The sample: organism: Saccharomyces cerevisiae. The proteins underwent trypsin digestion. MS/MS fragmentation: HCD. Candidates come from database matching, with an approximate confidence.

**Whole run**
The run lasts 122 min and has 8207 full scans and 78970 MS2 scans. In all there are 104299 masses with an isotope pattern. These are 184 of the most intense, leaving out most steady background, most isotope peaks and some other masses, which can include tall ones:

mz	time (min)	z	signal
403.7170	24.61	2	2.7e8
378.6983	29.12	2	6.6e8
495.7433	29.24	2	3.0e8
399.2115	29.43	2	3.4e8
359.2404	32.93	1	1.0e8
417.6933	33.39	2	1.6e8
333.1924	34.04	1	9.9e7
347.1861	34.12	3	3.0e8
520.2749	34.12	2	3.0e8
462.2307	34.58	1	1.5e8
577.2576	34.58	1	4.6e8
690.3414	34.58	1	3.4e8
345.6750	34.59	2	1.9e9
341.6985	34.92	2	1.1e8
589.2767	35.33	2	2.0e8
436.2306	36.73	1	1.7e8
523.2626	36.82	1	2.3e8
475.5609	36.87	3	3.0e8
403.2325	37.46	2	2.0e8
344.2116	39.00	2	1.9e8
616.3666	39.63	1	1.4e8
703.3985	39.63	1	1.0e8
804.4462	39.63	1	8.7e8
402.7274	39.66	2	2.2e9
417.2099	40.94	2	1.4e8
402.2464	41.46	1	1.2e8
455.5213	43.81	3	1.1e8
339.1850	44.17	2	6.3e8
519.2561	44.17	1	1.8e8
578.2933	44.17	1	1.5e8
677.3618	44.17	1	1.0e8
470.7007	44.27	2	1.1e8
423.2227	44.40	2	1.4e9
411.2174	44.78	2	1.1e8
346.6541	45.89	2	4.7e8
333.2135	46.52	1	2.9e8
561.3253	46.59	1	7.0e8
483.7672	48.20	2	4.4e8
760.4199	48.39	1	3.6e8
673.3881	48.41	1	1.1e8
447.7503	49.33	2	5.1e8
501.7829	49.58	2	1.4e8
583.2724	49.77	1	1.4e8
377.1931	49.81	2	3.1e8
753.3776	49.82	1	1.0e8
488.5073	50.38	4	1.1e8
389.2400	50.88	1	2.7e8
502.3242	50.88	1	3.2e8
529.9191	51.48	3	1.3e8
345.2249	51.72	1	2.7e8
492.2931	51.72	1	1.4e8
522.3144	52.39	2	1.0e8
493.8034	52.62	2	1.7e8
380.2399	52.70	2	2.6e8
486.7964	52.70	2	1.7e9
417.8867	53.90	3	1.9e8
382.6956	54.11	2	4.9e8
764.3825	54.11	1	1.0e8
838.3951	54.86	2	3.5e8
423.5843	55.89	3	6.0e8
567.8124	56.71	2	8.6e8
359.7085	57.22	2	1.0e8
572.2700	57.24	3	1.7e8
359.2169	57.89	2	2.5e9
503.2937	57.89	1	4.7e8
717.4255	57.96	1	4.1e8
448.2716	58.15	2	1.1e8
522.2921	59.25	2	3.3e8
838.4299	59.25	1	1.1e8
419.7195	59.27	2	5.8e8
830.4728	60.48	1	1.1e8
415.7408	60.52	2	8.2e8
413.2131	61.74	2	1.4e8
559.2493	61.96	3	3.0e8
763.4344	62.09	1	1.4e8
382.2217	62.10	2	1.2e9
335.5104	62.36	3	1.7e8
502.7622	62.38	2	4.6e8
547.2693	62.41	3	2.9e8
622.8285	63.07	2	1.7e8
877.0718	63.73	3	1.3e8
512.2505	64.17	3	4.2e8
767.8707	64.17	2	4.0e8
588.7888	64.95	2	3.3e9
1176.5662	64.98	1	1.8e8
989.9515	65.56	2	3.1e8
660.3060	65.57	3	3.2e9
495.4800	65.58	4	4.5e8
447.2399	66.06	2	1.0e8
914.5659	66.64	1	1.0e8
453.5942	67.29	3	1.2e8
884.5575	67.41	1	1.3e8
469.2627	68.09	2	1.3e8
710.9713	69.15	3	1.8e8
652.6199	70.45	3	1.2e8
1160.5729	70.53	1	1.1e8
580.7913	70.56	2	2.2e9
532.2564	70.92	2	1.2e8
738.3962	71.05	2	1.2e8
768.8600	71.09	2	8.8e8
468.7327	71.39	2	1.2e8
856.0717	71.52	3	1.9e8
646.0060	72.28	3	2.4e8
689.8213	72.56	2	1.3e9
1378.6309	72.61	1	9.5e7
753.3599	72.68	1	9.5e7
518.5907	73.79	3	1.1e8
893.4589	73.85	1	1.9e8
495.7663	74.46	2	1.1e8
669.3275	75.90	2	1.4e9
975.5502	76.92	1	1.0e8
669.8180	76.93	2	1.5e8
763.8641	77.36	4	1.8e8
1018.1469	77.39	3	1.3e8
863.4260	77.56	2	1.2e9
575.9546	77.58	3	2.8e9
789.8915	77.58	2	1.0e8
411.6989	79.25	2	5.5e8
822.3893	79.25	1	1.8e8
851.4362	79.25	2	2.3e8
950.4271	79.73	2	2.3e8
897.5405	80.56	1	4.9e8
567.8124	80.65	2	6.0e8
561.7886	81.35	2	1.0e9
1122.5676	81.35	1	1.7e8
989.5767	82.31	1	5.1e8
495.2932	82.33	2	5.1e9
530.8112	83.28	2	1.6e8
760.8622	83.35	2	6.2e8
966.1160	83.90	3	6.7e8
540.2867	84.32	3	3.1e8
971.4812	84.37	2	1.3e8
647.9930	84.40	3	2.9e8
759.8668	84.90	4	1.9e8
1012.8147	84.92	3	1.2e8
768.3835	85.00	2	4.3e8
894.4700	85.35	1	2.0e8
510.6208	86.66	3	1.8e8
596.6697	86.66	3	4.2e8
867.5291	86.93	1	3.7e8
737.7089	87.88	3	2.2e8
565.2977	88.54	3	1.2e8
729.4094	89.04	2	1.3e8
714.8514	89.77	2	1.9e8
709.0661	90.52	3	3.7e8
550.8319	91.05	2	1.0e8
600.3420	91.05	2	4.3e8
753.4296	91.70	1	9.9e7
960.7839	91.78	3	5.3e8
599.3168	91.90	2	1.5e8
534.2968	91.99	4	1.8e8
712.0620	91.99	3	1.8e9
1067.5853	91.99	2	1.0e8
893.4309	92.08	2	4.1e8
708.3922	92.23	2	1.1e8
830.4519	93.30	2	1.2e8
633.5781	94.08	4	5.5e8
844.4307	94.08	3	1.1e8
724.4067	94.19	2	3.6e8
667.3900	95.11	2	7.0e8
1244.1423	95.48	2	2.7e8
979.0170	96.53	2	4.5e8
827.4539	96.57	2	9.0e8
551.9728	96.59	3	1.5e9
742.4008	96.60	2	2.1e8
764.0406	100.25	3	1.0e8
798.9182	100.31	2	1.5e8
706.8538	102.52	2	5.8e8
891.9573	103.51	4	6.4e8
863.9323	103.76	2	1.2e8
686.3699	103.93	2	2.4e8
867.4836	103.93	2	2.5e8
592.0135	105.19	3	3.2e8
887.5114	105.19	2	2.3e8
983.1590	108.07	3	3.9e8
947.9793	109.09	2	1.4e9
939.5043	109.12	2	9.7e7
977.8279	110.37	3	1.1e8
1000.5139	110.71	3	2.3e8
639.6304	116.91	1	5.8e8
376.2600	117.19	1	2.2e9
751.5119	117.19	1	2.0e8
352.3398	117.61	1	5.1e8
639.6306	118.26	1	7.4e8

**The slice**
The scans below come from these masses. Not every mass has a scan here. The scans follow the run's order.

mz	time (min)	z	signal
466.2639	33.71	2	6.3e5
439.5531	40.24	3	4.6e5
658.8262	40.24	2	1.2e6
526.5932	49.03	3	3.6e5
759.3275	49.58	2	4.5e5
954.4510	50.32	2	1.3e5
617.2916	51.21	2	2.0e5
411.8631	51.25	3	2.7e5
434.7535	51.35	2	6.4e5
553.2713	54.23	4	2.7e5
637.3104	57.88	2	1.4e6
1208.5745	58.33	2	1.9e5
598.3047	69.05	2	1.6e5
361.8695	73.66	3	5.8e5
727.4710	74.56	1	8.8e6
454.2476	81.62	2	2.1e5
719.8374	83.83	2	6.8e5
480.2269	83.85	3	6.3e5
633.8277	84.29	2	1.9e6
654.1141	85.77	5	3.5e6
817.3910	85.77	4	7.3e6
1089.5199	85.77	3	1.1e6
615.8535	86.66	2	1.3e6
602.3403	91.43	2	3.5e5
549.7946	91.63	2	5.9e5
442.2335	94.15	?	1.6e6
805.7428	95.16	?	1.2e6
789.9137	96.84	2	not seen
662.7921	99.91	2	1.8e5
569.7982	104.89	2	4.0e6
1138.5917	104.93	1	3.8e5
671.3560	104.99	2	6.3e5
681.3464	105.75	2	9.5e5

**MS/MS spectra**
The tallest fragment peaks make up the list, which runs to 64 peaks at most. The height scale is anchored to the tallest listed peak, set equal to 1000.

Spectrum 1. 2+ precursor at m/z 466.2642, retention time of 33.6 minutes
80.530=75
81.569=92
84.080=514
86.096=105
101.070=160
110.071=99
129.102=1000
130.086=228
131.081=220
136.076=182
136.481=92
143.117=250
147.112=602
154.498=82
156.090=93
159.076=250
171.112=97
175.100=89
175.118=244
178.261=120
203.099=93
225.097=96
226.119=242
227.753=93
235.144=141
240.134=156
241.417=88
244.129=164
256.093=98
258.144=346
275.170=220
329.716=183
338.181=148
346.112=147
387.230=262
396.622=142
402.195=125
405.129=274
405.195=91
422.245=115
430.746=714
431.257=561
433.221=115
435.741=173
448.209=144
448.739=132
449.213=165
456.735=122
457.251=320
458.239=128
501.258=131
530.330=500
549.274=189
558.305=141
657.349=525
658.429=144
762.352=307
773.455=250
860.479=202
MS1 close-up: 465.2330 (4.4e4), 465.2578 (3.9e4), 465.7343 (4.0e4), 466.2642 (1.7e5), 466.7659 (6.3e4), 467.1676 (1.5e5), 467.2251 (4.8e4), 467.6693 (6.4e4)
Fragment ions: [(129.102, "y1-H2O"), (430.746, "y8(2+)"), (147.112, "y1"), (431.257, "y4"), (657.349, "b7"), (84.080, "imm(K-NH3)"), (530.330, "y5"), (258.144, "y2-NH3"), (457.251, "precursor-H2O(2+)"), (387.230, "y7(2+)"), (159.076, "b2"), (773.455, "y7"), (130.086, "y1-NH3"), (131.081, "a2"), (275.170, "y2"), (860.479, "y8"), (329.716, "y6(2+)"), (244.129, "int DK"), (101.070, "imm(Q)"), (658.429, "y6"), (501.258, "b5"), (402.195, "b4"), (256.093, "b3-H2O")]
Proposed peptide: ASDKVGVQK
Certainty: 99%

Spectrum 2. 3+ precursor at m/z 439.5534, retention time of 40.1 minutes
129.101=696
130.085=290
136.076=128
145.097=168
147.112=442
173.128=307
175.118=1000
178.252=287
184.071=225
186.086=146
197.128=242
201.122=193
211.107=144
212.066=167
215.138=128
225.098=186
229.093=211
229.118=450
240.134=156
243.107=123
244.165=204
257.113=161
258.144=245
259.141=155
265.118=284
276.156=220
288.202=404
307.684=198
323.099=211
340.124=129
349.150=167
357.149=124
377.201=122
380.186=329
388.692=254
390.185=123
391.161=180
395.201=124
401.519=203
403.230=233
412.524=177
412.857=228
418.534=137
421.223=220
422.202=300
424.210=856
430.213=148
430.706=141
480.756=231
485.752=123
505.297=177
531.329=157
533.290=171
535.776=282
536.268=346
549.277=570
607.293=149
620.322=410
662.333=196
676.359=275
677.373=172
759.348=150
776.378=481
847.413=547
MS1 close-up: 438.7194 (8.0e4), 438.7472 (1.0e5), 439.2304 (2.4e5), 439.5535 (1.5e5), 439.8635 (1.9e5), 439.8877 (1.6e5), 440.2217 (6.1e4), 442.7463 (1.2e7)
Fragment ions: [(424.210, "y7(2+)"), (129.101, "y1-H2O"), (847.413, "y7"), (776.378, "y6"), (147.112, "y1"), (536.268, "y9-NH3(2+)"), (380.186, "y6-NH3(2+)"), (130.085, "y1-NH3"), (535.776, "y9-H2O(2+)"), (388.692, "y6(2+)"), (258.144, "y2-H2O"), (480.756, "y8(2+)"), (276.156, "y2"), (229.093, "b2"), (662.333, "y5"), (533.290, "y4"), (212.066, "b2-NH3"), (759.348, "y6-NH3"), (340.124, "b3-NH3"), (357.149, "b3")]
Proposed peptide: NNQIANEEKEK
Certainty: 99%

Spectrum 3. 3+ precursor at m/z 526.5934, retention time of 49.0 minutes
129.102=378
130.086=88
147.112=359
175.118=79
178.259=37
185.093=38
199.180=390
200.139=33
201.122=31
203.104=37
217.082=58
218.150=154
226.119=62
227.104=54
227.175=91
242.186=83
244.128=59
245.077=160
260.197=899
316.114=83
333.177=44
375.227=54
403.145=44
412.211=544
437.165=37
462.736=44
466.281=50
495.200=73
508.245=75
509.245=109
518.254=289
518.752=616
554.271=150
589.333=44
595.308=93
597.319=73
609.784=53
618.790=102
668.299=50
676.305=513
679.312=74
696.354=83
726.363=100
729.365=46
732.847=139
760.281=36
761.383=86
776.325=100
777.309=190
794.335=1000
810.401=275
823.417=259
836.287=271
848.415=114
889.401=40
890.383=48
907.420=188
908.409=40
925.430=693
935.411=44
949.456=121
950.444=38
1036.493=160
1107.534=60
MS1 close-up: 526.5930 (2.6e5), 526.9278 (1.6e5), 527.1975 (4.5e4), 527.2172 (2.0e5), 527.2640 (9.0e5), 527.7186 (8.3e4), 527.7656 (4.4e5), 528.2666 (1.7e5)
Fragment ions: [(518.752, "y10(2+)"), (676.305, "y13(2+)"), (199.180, "a2"), (129.102, "y1-H2O"), (147.112, "y1"), (1036.493, "y10"), (554.271, "y11(2+)"), (732.847, "y14(2+)"), (949.456, "y9"), (848.415, "y8"), (618.790, "y12(2+)"), (227.175, "b2"), (130.086, "y1-NH3"), (761.383, "y7"), (316.114, "int DEA"), (1107.534, "y11"), (609.784, "y12-H2O(2+)"), (333.177, "y3"), (403.145, "int DEAS"), (589.333, "y5")]
Proposed peptide: LLDEASTSGDKQGEK
Certainty: 99%
Likely interfering peptide: KDNTGYDLK [z=2] - b2 244.128, y2 260.197, y3 375.227, y5 595.308, b6 679.312, y6 696.354, b7 794.335, y7 810.401, b8 907.420, y8 925.430

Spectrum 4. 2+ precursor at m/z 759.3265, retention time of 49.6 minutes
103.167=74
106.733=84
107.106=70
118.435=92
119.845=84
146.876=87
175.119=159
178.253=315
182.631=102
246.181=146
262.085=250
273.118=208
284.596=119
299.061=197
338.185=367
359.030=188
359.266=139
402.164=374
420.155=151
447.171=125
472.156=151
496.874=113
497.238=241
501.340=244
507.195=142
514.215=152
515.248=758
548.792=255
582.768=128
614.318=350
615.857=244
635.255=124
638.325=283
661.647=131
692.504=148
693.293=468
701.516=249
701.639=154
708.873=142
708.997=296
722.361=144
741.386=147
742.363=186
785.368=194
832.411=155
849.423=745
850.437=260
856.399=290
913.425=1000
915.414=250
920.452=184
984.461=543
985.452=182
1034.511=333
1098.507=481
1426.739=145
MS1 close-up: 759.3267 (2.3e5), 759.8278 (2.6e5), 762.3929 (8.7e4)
Fragment ions: [(913.425, "y8"), (849.423, "y8-CH4SO"), (984.461, "y9"), (1098.507, "y10"), (338.185, "y2"), (1034.511, "y10-CH4SO"), (856.399, "y7"), (638.325, "y5"), (273.118, "b3"), (785.368, "y6"), (175.119, "y1"), (420.155, "b4"), (447.171, "int ANM(ox)N")]
Proposed peptide: SANM(ox)NAGAM(ox)NSVYR
Certainty: 99%

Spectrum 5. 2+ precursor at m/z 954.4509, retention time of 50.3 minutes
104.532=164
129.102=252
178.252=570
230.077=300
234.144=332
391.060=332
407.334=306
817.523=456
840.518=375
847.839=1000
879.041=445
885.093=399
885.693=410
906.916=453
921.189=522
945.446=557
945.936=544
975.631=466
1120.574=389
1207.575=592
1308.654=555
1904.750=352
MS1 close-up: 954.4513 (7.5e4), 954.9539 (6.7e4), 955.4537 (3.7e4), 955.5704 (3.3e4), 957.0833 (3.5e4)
Fragment ions: [(1207.575, "y11"), (945.446, "precursor-H2O(2+)"), (1308.654, "y12"), (945.936, "precursor-NH3(2+)"), (1120.574, "y10"), (234.144, "y2"), (129.102, "y1-H2O")]
Proposed peptide: EGIDNATSSNDKNNTLSK
Certainty: 60%
Also possible: other - 40%

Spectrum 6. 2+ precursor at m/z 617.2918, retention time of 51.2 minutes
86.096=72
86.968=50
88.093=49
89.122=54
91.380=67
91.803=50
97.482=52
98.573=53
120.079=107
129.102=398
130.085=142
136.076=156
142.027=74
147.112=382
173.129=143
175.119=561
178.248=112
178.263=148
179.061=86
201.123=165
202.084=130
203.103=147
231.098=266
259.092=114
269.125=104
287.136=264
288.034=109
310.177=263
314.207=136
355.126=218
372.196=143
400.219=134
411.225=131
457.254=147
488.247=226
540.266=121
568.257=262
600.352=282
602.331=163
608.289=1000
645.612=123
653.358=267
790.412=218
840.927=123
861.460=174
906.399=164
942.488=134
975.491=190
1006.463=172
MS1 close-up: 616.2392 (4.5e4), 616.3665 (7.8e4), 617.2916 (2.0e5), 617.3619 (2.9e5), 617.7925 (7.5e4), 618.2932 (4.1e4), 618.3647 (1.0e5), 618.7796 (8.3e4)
Fragment ions: [(608.289, "precursor-H2O(2+)"), (129.102, "y1-H2O"), (147.112, "y1"), (653.358, "y5"), (231.098, "a2"), (310.177, "y2"), (488.247, "y8(2+)"), (790.412, "y6"), (355.126, "b3-H2O"), (975.491, "y8"), (861.460, "y7"), (906.399, "b8-H2O"), (136.076, "imm(Y)"), (130.085, "y1-NH3"), (411.225, "y3"), (540.266, "y4"), (259.092, "b2"), (86.096, "imm(L/I)")]
Proposed peptide: EENAHLETYK
Certainty: 99%

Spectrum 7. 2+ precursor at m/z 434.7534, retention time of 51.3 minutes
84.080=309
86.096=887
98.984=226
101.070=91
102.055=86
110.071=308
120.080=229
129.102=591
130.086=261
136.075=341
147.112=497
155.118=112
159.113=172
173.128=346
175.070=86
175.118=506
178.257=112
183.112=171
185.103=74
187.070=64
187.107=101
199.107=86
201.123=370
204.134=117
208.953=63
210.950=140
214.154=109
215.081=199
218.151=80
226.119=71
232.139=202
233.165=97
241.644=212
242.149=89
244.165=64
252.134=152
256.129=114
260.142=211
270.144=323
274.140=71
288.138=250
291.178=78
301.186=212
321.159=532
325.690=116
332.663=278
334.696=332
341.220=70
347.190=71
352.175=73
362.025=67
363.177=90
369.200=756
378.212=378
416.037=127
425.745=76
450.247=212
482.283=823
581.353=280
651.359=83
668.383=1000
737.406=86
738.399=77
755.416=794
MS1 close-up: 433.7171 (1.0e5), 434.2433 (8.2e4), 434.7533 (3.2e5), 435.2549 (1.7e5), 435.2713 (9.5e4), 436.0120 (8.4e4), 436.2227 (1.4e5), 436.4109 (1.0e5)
Fragment ions: [(668.383, "y6"), (86.096, "imm(L/I)"), (482.283, "y4"), (755.416, "y7"), (369.200, "y3"), (175.118, "y1"), (378.212, "y7(2+)"), (201.123, "b2"), (173.128, "a2"), (334.696, "y6(2+)"), (270.144, "b3-H2O"), (110.071, "imm(H)"), (581.353, "y5"), (241.644, "y4(2+)"), (232.139, "y2"), (159.113, "int SV-CO"), (183.112, "b2-H2O"), (325.690, "y6-H2O(2+)"), (256.129, "int SSV-H2O"), (187.107, "int SV"), (737.406, "y7-H2O"), (175.070, "int SS"), (651.359, "y6-NH3"), (291.178, "y5(2+)"), (738.399, "y7-NH3"), (425.745, "precursor-H2O(2+)"), (352.175, "y3-NH3"), (274.140, "int SSV")]
Proposed peptide: LSSVLHGR
Certainty: 99%

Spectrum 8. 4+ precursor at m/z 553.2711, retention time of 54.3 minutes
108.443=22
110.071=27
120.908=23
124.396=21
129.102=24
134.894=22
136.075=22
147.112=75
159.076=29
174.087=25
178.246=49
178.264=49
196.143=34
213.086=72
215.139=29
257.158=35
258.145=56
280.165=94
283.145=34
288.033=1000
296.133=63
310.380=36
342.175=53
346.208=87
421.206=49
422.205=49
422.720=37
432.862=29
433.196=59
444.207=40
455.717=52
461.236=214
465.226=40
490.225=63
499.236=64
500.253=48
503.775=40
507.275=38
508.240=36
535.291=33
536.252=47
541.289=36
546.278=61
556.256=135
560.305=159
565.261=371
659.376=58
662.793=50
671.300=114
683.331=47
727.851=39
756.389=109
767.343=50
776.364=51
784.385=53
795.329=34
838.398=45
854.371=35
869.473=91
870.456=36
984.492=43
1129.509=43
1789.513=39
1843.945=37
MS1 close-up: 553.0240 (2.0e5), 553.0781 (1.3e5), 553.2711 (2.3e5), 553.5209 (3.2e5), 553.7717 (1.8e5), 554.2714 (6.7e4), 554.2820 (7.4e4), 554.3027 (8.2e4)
Fragment ions: [(565.261, "b11(2+)"), (461.236, "y4"), (560.305, "y5"), (556.256, "b11-H2O(2+)"), (671.300, "b13(2+)"), (756.389, "y7"), (869.473, "y8"), (346.208, "y3"), (147.112, "y1"), (213.086, "int PD"), (499.236, "b10-H2O(2+)"), (296.133, "b3"), (546.278, "b5"), (433.196, "b4"), (659.376, "y6"), (258.145, "y2-NH3"), (342.175, "b6(2+)"), (455.717, "b9-H2O(2+)"), (776.364, "b15(2+)"), (767.343, "b15-H2O(2+)"), (662.793, "b13-NH3(2+)"), (421.206, "b8(2+)"), (683.331, "b6"), (1129.509, "b11"), (984.492, "y9"), (444.207, "y4-NH3"), (727.851, "b14(2+)"), (541.289, "y10(2+)"), (508.240, "b10(2+)"), (159.076, "b2"), (110.071, "imm(H)"), (129.102, "y1-H2O")]
Proposed peptide: SAHHIHSASSNPDIN(-nh3)VVDAQK
Certainty: 90%

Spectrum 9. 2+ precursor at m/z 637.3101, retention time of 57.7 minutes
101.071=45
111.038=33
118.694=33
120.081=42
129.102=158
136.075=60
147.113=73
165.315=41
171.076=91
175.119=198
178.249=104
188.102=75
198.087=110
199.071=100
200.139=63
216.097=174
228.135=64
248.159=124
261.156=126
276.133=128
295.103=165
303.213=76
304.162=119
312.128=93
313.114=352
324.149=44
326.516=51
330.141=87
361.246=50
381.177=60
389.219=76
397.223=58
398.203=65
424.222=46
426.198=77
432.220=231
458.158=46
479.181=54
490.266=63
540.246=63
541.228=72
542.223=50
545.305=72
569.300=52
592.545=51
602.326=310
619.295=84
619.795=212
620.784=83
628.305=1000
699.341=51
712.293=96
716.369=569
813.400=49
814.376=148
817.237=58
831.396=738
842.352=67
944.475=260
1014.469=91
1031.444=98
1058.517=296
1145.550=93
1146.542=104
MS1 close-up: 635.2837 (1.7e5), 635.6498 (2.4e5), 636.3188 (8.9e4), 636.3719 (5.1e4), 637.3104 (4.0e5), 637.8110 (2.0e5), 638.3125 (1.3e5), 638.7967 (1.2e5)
Fragment ions: [(628.305, "precursor-H2O(2+)"), (831.396, "y7"), (716.369, "y6"), (313.114, "b3-NH3"), (602.326, "y5"), (1058.517, "y9"), (944.475, "y8"), (432.220, "y3"), (175.119, "y1"), (216.097, "b2"), (814.376, "y7-NH3"), (304.162, "y2"), (198.087, "b2-H2O"), (199.071, "b2-NH3"), (712.293, "b7-NH3"), (1145.550, "y10"), (312.128, "b3-H2O"), (330.141, "b3"), (426.198, "b4-NH3"), (188.102, "a2"), (541.228, "b5-NH3"), (545.305, "y4"), (228.135, "int NL"), (540.246, "b5-H2O"), (200.139, "int NL-CO"), (699.341, "y6-NH3"), (101.071, "a1")]
Proposed peptide: QSNLDNGLQER
Certainty: 99%

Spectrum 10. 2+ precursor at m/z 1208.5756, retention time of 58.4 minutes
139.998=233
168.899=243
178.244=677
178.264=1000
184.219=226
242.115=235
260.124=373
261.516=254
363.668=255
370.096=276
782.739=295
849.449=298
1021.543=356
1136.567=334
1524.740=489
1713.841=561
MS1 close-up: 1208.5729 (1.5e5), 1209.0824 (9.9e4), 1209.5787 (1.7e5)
Fragment ions: [(1524.740, "y15"), (260.124, "b3"), (1021.543, "y10"), (849.449, "y8"), (242.115, "b3-H2O")]
Proposed peptide: TSAITTESTNSSTNATTTASTNVR
Certainty: 60%
Also possible: other - 40%

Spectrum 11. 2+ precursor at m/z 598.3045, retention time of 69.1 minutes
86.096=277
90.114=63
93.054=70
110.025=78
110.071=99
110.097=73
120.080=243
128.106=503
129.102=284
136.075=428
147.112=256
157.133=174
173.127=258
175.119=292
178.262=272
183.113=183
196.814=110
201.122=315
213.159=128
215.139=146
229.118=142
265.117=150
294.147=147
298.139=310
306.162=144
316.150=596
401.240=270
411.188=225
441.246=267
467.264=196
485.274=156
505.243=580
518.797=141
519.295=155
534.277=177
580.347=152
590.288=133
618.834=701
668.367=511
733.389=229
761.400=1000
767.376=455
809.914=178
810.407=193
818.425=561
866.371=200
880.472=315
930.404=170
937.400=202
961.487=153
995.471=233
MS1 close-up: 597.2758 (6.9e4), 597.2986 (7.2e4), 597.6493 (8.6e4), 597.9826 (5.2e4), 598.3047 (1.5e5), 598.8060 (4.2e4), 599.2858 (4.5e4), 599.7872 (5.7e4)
Fragment ions: [(316.150, "b3"), (505.243, "y4"), (767.376, "y6"), (136.075, "imm(Y)"), (201.122, "b2"), (298.139, "b3-H2O"), (129.102, "y1-H2O"), (86.096, "imm(L/I)"), (441.246, "y4-CH4SO"), (173.127, "a2"), (147.112, "y1"), (183.113, "b2-H2O"), (294.147, "y2")]
Proposed peptide: LSDIVYPNM(ox)K
Certainty: 99%

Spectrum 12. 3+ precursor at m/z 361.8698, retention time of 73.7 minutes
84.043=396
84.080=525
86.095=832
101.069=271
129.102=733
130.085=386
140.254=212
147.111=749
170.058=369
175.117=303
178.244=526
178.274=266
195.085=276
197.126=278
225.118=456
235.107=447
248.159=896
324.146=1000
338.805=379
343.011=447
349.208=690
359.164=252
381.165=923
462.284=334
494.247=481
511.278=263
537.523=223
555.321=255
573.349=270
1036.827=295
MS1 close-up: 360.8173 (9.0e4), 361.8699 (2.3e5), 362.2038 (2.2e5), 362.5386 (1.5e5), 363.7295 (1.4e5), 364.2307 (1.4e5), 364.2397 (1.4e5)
Fragment ions: [(324.146, "b2"), (381.165, "b3"), (248.159, "y2"), (86.095, "imm(L/I)"), (147.111, "y1"), (129.102, "y1-H2O"), (349.208, "y3"), (84.080, "imm(K-NH3)"), (494.247, "b4"), (84.043, "imm(Q-NH3)"), (130.085, "y1-NH3"), (462.284, "y4"), (195.085, "int HG"), (101.069, "imm(Q)")]
Proposed peptide: WHGLQLTTK
Certainty: 99%

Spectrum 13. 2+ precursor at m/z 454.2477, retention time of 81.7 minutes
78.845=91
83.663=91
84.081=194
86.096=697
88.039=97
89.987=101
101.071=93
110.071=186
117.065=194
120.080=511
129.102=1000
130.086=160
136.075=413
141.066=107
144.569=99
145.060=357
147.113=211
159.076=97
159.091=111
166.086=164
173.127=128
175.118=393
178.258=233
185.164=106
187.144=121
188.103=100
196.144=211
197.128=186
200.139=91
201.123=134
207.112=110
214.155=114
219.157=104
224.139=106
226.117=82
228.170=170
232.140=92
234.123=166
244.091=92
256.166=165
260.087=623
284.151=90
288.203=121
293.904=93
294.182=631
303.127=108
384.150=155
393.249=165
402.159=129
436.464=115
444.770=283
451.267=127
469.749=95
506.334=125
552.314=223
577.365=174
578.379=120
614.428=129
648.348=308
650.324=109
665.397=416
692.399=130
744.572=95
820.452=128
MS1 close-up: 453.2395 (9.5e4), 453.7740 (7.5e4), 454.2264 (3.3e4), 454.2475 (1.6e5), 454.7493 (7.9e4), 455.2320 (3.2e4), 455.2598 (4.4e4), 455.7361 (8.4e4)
Fragment ions: [(86.096, "imm(L/I)"), (294.182, "y2"), (260.087, "b3"), (120.080, "imm(F)"), (145.060, "b2"), (117.065, "a2"), (84.081, "imm(K-NH3)"), (577.365, "y5"), (393.249, "y3"), (256.166, "int AAL"), (166.086, "y1"), (384.150, "b5-H2O"), (402.159, "b5"), (820.452, "y8"), (506.334, "y4"), (88.039, "imm(D)"), (244.091, "int GDA")]
Proposed peptide: SGDAALVKF
Certainty: 99%

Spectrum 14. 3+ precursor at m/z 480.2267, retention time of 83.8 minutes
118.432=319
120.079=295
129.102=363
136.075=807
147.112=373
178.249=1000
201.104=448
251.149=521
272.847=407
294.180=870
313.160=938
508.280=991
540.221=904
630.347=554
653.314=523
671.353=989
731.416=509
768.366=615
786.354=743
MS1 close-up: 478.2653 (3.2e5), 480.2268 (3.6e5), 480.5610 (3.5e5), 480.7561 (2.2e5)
Fragment ions: [(508.280, "y4"), (540.221, "b4"), (294.180, "y2"), (136.075, "imm(Y)"), (786.354, "y6"), (653.314, "b5"), (251.149, "b2"), (147.112, "y1"), (129.102, "y1-H2O"), (120.079, "imm(F)")]
Proposed peptide: LHC[+71.0371]DIDYDVFK
Certainty: 90%

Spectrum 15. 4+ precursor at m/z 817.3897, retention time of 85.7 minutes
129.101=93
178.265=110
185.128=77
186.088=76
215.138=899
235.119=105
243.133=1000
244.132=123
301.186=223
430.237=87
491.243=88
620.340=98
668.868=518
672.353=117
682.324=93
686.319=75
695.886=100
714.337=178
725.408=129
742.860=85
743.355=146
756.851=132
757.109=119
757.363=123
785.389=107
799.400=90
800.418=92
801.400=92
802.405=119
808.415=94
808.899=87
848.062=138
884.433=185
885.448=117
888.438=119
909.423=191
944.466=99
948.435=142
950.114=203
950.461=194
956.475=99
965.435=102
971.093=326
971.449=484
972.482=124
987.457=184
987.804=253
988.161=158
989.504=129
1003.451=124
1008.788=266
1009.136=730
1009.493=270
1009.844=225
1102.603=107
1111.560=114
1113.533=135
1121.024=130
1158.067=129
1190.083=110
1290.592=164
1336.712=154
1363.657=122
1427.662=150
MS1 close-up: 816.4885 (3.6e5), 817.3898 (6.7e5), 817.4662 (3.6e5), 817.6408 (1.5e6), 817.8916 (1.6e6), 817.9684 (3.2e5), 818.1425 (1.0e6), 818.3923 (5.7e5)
Fragment ions: [(243.133, "b2"), (215.138, "a2"), (1009.493, "b9-NH3"), (301.186, "y3"), (909.423, "y23(3+)"), (884.433, "y8-CH4SO"), (714.337, "y12(2+)"), (1290.592, "y11"), (1427.662, "y12"), (948.435, "y8"), (1113.533, "b10"), (1121.024, "y19(2+)"), (1363.657, "y12-CH4SO"), (672.353, "y6"), (1111.560, "y10-CH4SO"), (129.101, "y1-H2O"), (801.400, "y7"), (430.237, "y4")]
Proposed peptide: LELGQGQYHSIEHYALHDNIM(ox)EEIEGPK
Certainty: 90%

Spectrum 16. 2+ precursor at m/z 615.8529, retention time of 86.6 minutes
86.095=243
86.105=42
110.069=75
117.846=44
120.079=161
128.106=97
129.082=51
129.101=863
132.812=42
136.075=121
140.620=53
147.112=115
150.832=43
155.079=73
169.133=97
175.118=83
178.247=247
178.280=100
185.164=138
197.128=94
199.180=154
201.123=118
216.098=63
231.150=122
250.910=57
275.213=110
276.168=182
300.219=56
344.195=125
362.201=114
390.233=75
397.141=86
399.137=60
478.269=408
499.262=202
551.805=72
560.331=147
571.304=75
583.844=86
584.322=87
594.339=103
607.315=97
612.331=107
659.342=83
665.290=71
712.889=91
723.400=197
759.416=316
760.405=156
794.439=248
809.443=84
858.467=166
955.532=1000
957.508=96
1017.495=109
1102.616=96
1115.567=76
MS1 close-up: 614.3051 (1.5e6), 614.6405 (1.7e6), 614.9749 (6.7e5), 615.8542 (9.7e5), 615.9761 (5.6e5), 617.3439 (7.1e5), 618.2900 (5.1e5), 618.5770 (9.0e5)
Fragment ions: [(955.532, "y8"), (129.101, "y1-H2O"), (478.269, "y8(2+)"), (759.416, "y6"), (86.095, "imm(L/I)"), (499.262, "y4"), (276.168, "b2"), (858.467, "y7"), (120.079, "imm(F)"), (344.195, "y3-H2O"), (147.112, "y1"), (362.201, "y3"), (594.339, "y5-H2O"), (169.133, "int PV-CO"), (1102.616, "y9"), (197.128, "int PV"), (110.069, "imm(H)"), (551.805, "y9(2+)"), (216.098, "int SQ")]
Proposed peptide: KFPVFIHSQK
Certainty: 99%

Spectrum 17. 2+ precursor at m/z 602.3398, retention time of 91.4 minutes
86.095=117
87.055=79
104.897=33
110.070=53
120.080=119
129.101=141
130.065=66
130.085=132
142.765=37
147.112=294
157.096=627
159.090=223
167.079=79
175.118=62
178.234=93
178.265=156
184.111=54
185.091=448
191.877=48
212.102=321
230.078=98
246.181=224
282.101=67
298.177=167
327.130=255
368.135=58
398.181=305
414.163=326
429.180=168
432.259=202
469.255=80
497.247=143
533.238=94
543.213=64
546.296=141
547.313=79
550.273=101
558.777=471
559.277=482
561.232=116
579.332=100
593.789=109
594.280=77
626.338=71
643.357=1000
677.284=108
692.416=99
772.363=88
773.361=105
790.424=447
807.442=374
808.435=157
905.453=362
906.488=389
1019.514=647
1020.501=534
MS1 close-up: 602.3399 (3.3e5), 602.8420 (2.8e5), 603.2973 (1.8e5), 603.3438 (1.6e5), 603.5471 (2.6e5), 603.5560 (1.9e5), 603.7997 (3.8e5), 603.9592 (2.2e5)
Fragment ions: [(157.096, "a2"), (185.091, "b2"), (790.424, "y6-NH3"), (906.488, "y7"), (807.442, "y6"), (298.177, "b3"), (86.095, "imm(L/I)"), (579.332, "y4"), (692.416, "y5"), (167.079, "b2-H2O"), (175.118, "y1")]
Proposed peptide: SPLVDLYIQR
Certainty: 99%

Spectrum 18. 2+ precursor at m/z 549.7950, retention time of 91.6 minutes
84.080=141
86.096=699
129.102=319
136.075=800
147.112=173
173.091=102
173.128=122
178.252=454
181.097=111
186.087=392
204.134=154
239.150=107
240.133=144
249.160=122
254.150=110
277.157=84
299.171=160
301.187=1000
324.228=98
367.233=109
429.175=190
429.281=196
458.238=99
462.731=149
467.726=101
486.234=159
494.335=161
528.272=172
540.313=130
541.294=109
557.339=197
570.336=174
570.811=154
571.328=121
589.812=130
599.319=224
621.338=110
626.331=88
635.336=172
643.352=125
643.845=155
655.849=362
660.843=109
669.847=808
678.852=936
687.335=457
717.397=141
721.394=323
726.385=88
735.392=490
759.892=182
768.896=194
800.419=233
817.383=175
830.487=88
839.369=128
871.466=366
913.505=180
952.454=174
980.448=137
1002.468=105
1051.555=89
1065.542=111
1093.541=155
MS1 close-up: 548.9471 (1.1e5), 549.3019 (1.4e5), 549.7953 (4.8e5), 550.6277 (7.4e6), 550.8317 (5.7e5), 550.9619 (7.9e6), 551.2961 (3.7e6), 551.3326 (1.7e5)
Fragment ions: [(136.075, "imm(Y)"), (86.096, "imm(L/I)"), (687.335, "y5"), (186.087, "b2"), (129.102, "y1-H2O"), (800.419, "y6"), (913.505, "y7"), (147.112, "y1"), (299.171, "b3"), (84.080, "imm(K-NH3)"), (277.157, "y2-NH3")]
Proposed peptide: ANLLYETFK
Certainty: 98%

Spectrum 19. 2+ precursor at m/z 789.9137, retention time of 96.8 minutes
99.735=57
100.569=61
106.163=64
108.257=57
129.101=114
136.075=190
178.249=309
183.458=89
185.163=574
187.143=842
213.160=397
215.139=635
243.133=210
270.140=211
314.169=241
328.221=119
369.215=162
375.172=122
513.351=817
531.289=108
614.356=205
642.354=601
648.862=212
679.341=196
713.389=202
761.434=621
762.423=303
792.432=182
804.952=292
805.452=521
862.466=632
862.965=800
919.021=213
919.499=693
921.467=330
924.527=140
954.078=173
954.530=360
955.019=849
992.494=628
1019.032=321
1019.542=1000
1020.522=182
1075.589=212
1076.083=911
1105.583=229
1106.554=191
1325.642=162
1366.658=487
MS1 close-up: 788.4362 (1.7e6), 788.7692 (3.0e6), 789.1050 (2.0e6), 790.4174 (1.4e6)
Fragment ions: [(992.494, "y8"), (185.163, "a2"), (1366.658, "y11"), (213.160, "b2"), (921.467, "y7"), (1105.583, "y9"), (679.341, "y5"), (792.432, "y6"), (129.101, "y1-H2O")]
Proposed peptide: VISC[+71.0371]LAELQQFEK
Certainty: 90%

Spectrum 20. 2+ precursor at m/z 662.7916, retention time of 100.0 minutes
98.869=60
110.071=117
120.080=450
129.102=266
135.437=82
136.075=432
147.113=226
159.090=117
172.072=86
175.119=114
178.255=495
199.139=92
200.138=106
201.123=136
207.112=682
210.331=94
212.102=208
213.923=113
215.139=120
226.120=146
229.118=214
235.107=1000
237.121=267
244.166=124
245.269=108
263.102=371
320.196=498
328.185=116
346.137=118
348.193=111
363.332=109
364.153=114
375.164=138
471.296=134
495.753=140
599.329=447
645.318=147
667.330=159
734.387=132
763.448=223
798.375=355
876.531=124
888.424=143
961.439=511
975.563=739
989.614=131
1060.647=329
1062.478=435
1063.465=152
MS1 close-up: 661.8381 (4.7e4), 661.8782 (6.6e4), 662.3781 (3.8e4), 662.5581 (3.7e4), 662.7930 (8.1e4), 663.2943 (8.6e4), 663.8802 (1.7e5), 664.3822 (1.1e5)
Fragment ions: [(235.107, "a2"), (961.439, "y7"), (120.080, "imm(F)"), (1062.478, "y8"), (136.075, "imm(Y)"), (263.102, "b2"), (798.375, "y6"), (129.102, "y1-H2O"), (147.113, "y1"), (667.330, "y5"), (346.137, "b3-H2O"), (364.153, "b3")]
Proposed peptide: DFTYMDYLEK
Certainty: 99%

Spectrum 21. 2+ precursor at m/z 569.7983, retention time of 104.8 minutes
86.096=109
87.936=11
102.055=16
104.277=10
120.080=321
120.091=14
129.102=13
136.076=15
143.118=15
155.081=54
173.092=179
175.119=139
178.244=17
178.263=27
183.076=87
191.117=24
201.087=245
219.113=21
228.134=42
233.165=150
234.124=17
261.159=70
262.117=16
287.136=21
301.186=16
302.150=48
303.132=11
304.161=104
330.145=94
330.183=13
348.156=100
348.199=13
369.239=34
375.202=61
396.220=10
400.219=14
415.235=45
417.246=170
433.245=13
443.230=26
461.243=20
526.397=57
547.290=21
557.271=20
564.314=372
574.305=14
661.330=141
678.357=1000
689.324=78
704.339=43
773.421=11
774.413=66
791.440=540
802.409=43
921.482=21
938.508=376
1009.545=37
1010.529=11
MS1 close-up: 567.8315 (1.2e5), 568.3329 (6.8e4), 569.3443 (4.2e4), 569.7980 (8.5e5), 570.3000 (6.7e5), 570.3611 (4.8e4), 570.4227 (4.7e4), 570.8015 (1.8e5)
Fragment ions: [(678.357, "y5"), (791.440, "y6"), (938.508, "y7"), (564.314, "y4"), (120.080, "imm(F)"), (201.087, "b2"), (173.092, "a2"), (417.246, "y3"), (233.165, "int FL-CO"), (661.330, "y5-NH3"), (175.119, "y1"), (86.096, "imm(L/I)"), (304.161, "y2"), (348.156, "b3"), (330.145, "b3-H2O"), (183.076, "b2-H2O"), (261.159, "int FL"), (774.413, "y6-NH3"), (375.202, "int FLN"), (704.339, "b6-H2O"), (228.134, "int LN"), (1009.545, "y8"), (443.230, "b4-H2O"), (191.117, "int AF-CO"), (921.482, "y7-NH3"), (547.290, "y4-NH3"), (219.113, "int AF"), (287.136, "y2-NH3"), (557.271, "b5-H2O"), (461.243, "b4"), (234.124, "int NF-CO"), (262.117, "int NF"), (102.055, "a1"), (400.219, "y3-NH3"), (433.245, "a4"), (396.220, "y6(2+)")]
Proposed peptide: EAFLNFLER
Certainty: 99%

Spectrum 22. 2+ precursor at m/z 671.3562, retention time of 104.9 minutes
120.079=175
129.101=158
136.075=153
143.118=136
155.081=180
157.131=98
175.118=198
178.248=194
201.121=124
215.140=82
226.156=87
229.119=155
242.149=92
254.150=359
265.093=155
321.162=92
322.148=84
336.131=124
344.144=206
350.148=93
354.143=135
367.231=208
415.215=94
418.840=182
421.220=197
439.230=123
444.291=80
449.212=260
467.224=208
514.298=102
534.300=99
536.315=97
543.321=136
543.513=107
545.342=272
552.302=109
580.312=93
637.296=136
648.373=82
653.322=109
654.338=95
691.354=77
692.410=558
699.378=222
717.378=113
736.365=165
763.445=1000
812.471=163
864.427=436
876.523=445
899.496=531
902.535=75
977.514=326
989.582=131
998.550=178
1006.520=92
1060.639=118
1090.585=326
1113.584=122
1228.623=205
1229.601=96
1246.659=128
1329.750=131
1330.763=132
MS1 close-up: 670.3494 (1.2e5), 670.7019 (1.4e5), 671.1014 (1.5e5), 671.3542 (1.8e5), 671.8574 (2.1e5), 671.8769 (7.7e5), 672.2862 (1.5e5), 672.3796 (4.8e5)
Fragment ions: [(899.496, "y7"), (699.378, "y5"), (344.144, "b3"), (1228.623, "y10"), (175.118, "y1"), (998.550, "y8"), (120.079, "imm(F)"), (812.471, "y6"), (229.119, "b2"), (136.075, "imm(Y)"), (201.121, "a2"), (1113.584, "y9"), (536.315, "y4"), (415.215, "int DVSL")]
Proposed peptide: LN(deam)DVSLYFLTR
Certainty: 99%

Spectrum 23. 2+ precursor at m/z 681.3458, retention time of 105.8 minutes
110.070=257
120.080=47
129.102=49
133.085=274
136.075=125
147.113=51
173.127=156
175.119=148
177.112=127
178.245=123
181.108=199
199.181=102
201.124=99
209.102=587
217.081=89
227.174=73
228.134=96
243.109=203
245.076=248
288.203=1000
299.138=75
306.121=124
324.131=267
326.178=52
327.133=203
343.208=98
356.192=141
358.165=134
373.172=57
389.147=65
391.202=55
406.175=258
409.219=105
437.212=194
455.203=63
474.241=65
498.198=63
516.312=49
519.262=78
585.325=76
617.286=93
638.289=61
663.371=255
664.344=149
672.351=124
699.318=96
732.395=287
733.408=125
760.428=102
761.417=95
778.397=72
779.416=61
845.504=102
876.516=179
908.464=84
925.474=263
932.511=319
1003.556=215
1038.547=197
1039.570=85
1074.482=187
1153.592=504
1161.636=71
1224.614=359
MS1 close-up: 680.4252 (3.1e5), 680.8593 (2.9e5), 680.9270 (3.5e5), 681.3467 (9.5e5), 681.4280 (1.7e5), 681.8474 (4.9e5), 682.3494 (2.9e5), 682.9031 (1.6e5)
Fragment ions: [(288.203, "y2"), (209.102, "b2"), (1153.592, "y9"), (1224.614, "y10"), (324.131, "b3"), (925.474, "y7"), (110.070, "imm(H)"), (663.371, "y5"), (181.108, "a2"), (1038.547, "y8"), (437.212, "b4"), (1074.482, "b9"), (175.119, "y1"), (306.121, "b3-H2O"), (672.351, "precursor-H2O(2+)"), (409.219, "a4"), (699.318, "b6"), (908.464, "y7-NH3"), (778.397, "y6"), (516.312, "y4"), (120.080, "imm(F)")]
Proposed peptide: HADIFDFIDIR
Certainty: 99%

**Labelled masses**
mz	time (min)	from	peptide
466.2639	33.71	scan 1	ASDKVGVQK
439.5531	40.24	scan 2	NNQIANEEKEK
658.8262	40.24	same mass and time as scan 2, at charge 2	NNQIANEEKEK
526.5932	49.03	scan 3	LLDEASTSGDKQGEK
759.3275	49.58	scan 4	SANM(ox)NAGAM(ox)NSVYR
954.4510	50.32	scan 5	EGIDNATSSNDKNNTLSK (uncertain)
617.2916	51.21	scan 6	EENAHLETYK
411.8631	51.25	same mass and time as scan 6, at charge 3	EENAHLETYK
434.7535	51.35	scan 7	LSSVLHGR
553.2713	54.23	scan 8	SAHHIHSASSNPDIN(-nh3)VVDAQK
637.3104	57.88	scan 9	QSNLDNGLQER
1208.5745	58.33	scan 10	TSAITTESTNSSTNATTTASTNVR (uncertain)
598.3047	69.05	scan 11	LSDIVYPNM(ox)K
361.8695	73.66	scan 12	WHGLQLTTK
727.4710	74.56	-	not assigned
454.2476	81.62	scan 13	SGDAALVKF
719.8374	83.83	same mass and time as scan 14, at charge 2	LHC[+71.0371]DIDYDVFK
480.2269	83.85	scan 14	LHC[+71.0371]DIDYDVFK
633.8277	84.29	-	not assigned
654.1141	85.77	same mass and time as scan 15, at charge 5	LELGQGQYHSIEHYALHDNIM(ox)EEIEGPK
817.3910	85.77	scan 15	LELGQGQYHSIEHYALHDNIM(ox)EEIEGPK
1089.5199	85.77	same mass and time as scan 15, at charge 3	LELGQGQYHSIEHYALHDNIM(ox)EEIEGPK
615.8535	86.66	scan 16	KFPVFIHSQK
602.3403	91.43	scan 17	SPLVDLYIQR
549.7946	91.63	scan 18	ANLLYETFK
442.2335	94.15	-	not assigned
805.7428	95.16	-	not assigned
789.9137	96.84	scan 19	VISC[+71.0371]LAELQQFEK
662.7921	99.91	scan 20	DFTYMDYLEK
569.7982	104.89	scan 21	EAFLNFLER
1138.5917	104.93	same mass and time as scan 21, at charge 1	EAFLNFLER
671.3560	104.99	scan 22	LN(deam)DVSLYFLTR
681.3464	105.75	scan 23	HADIFDFIDIR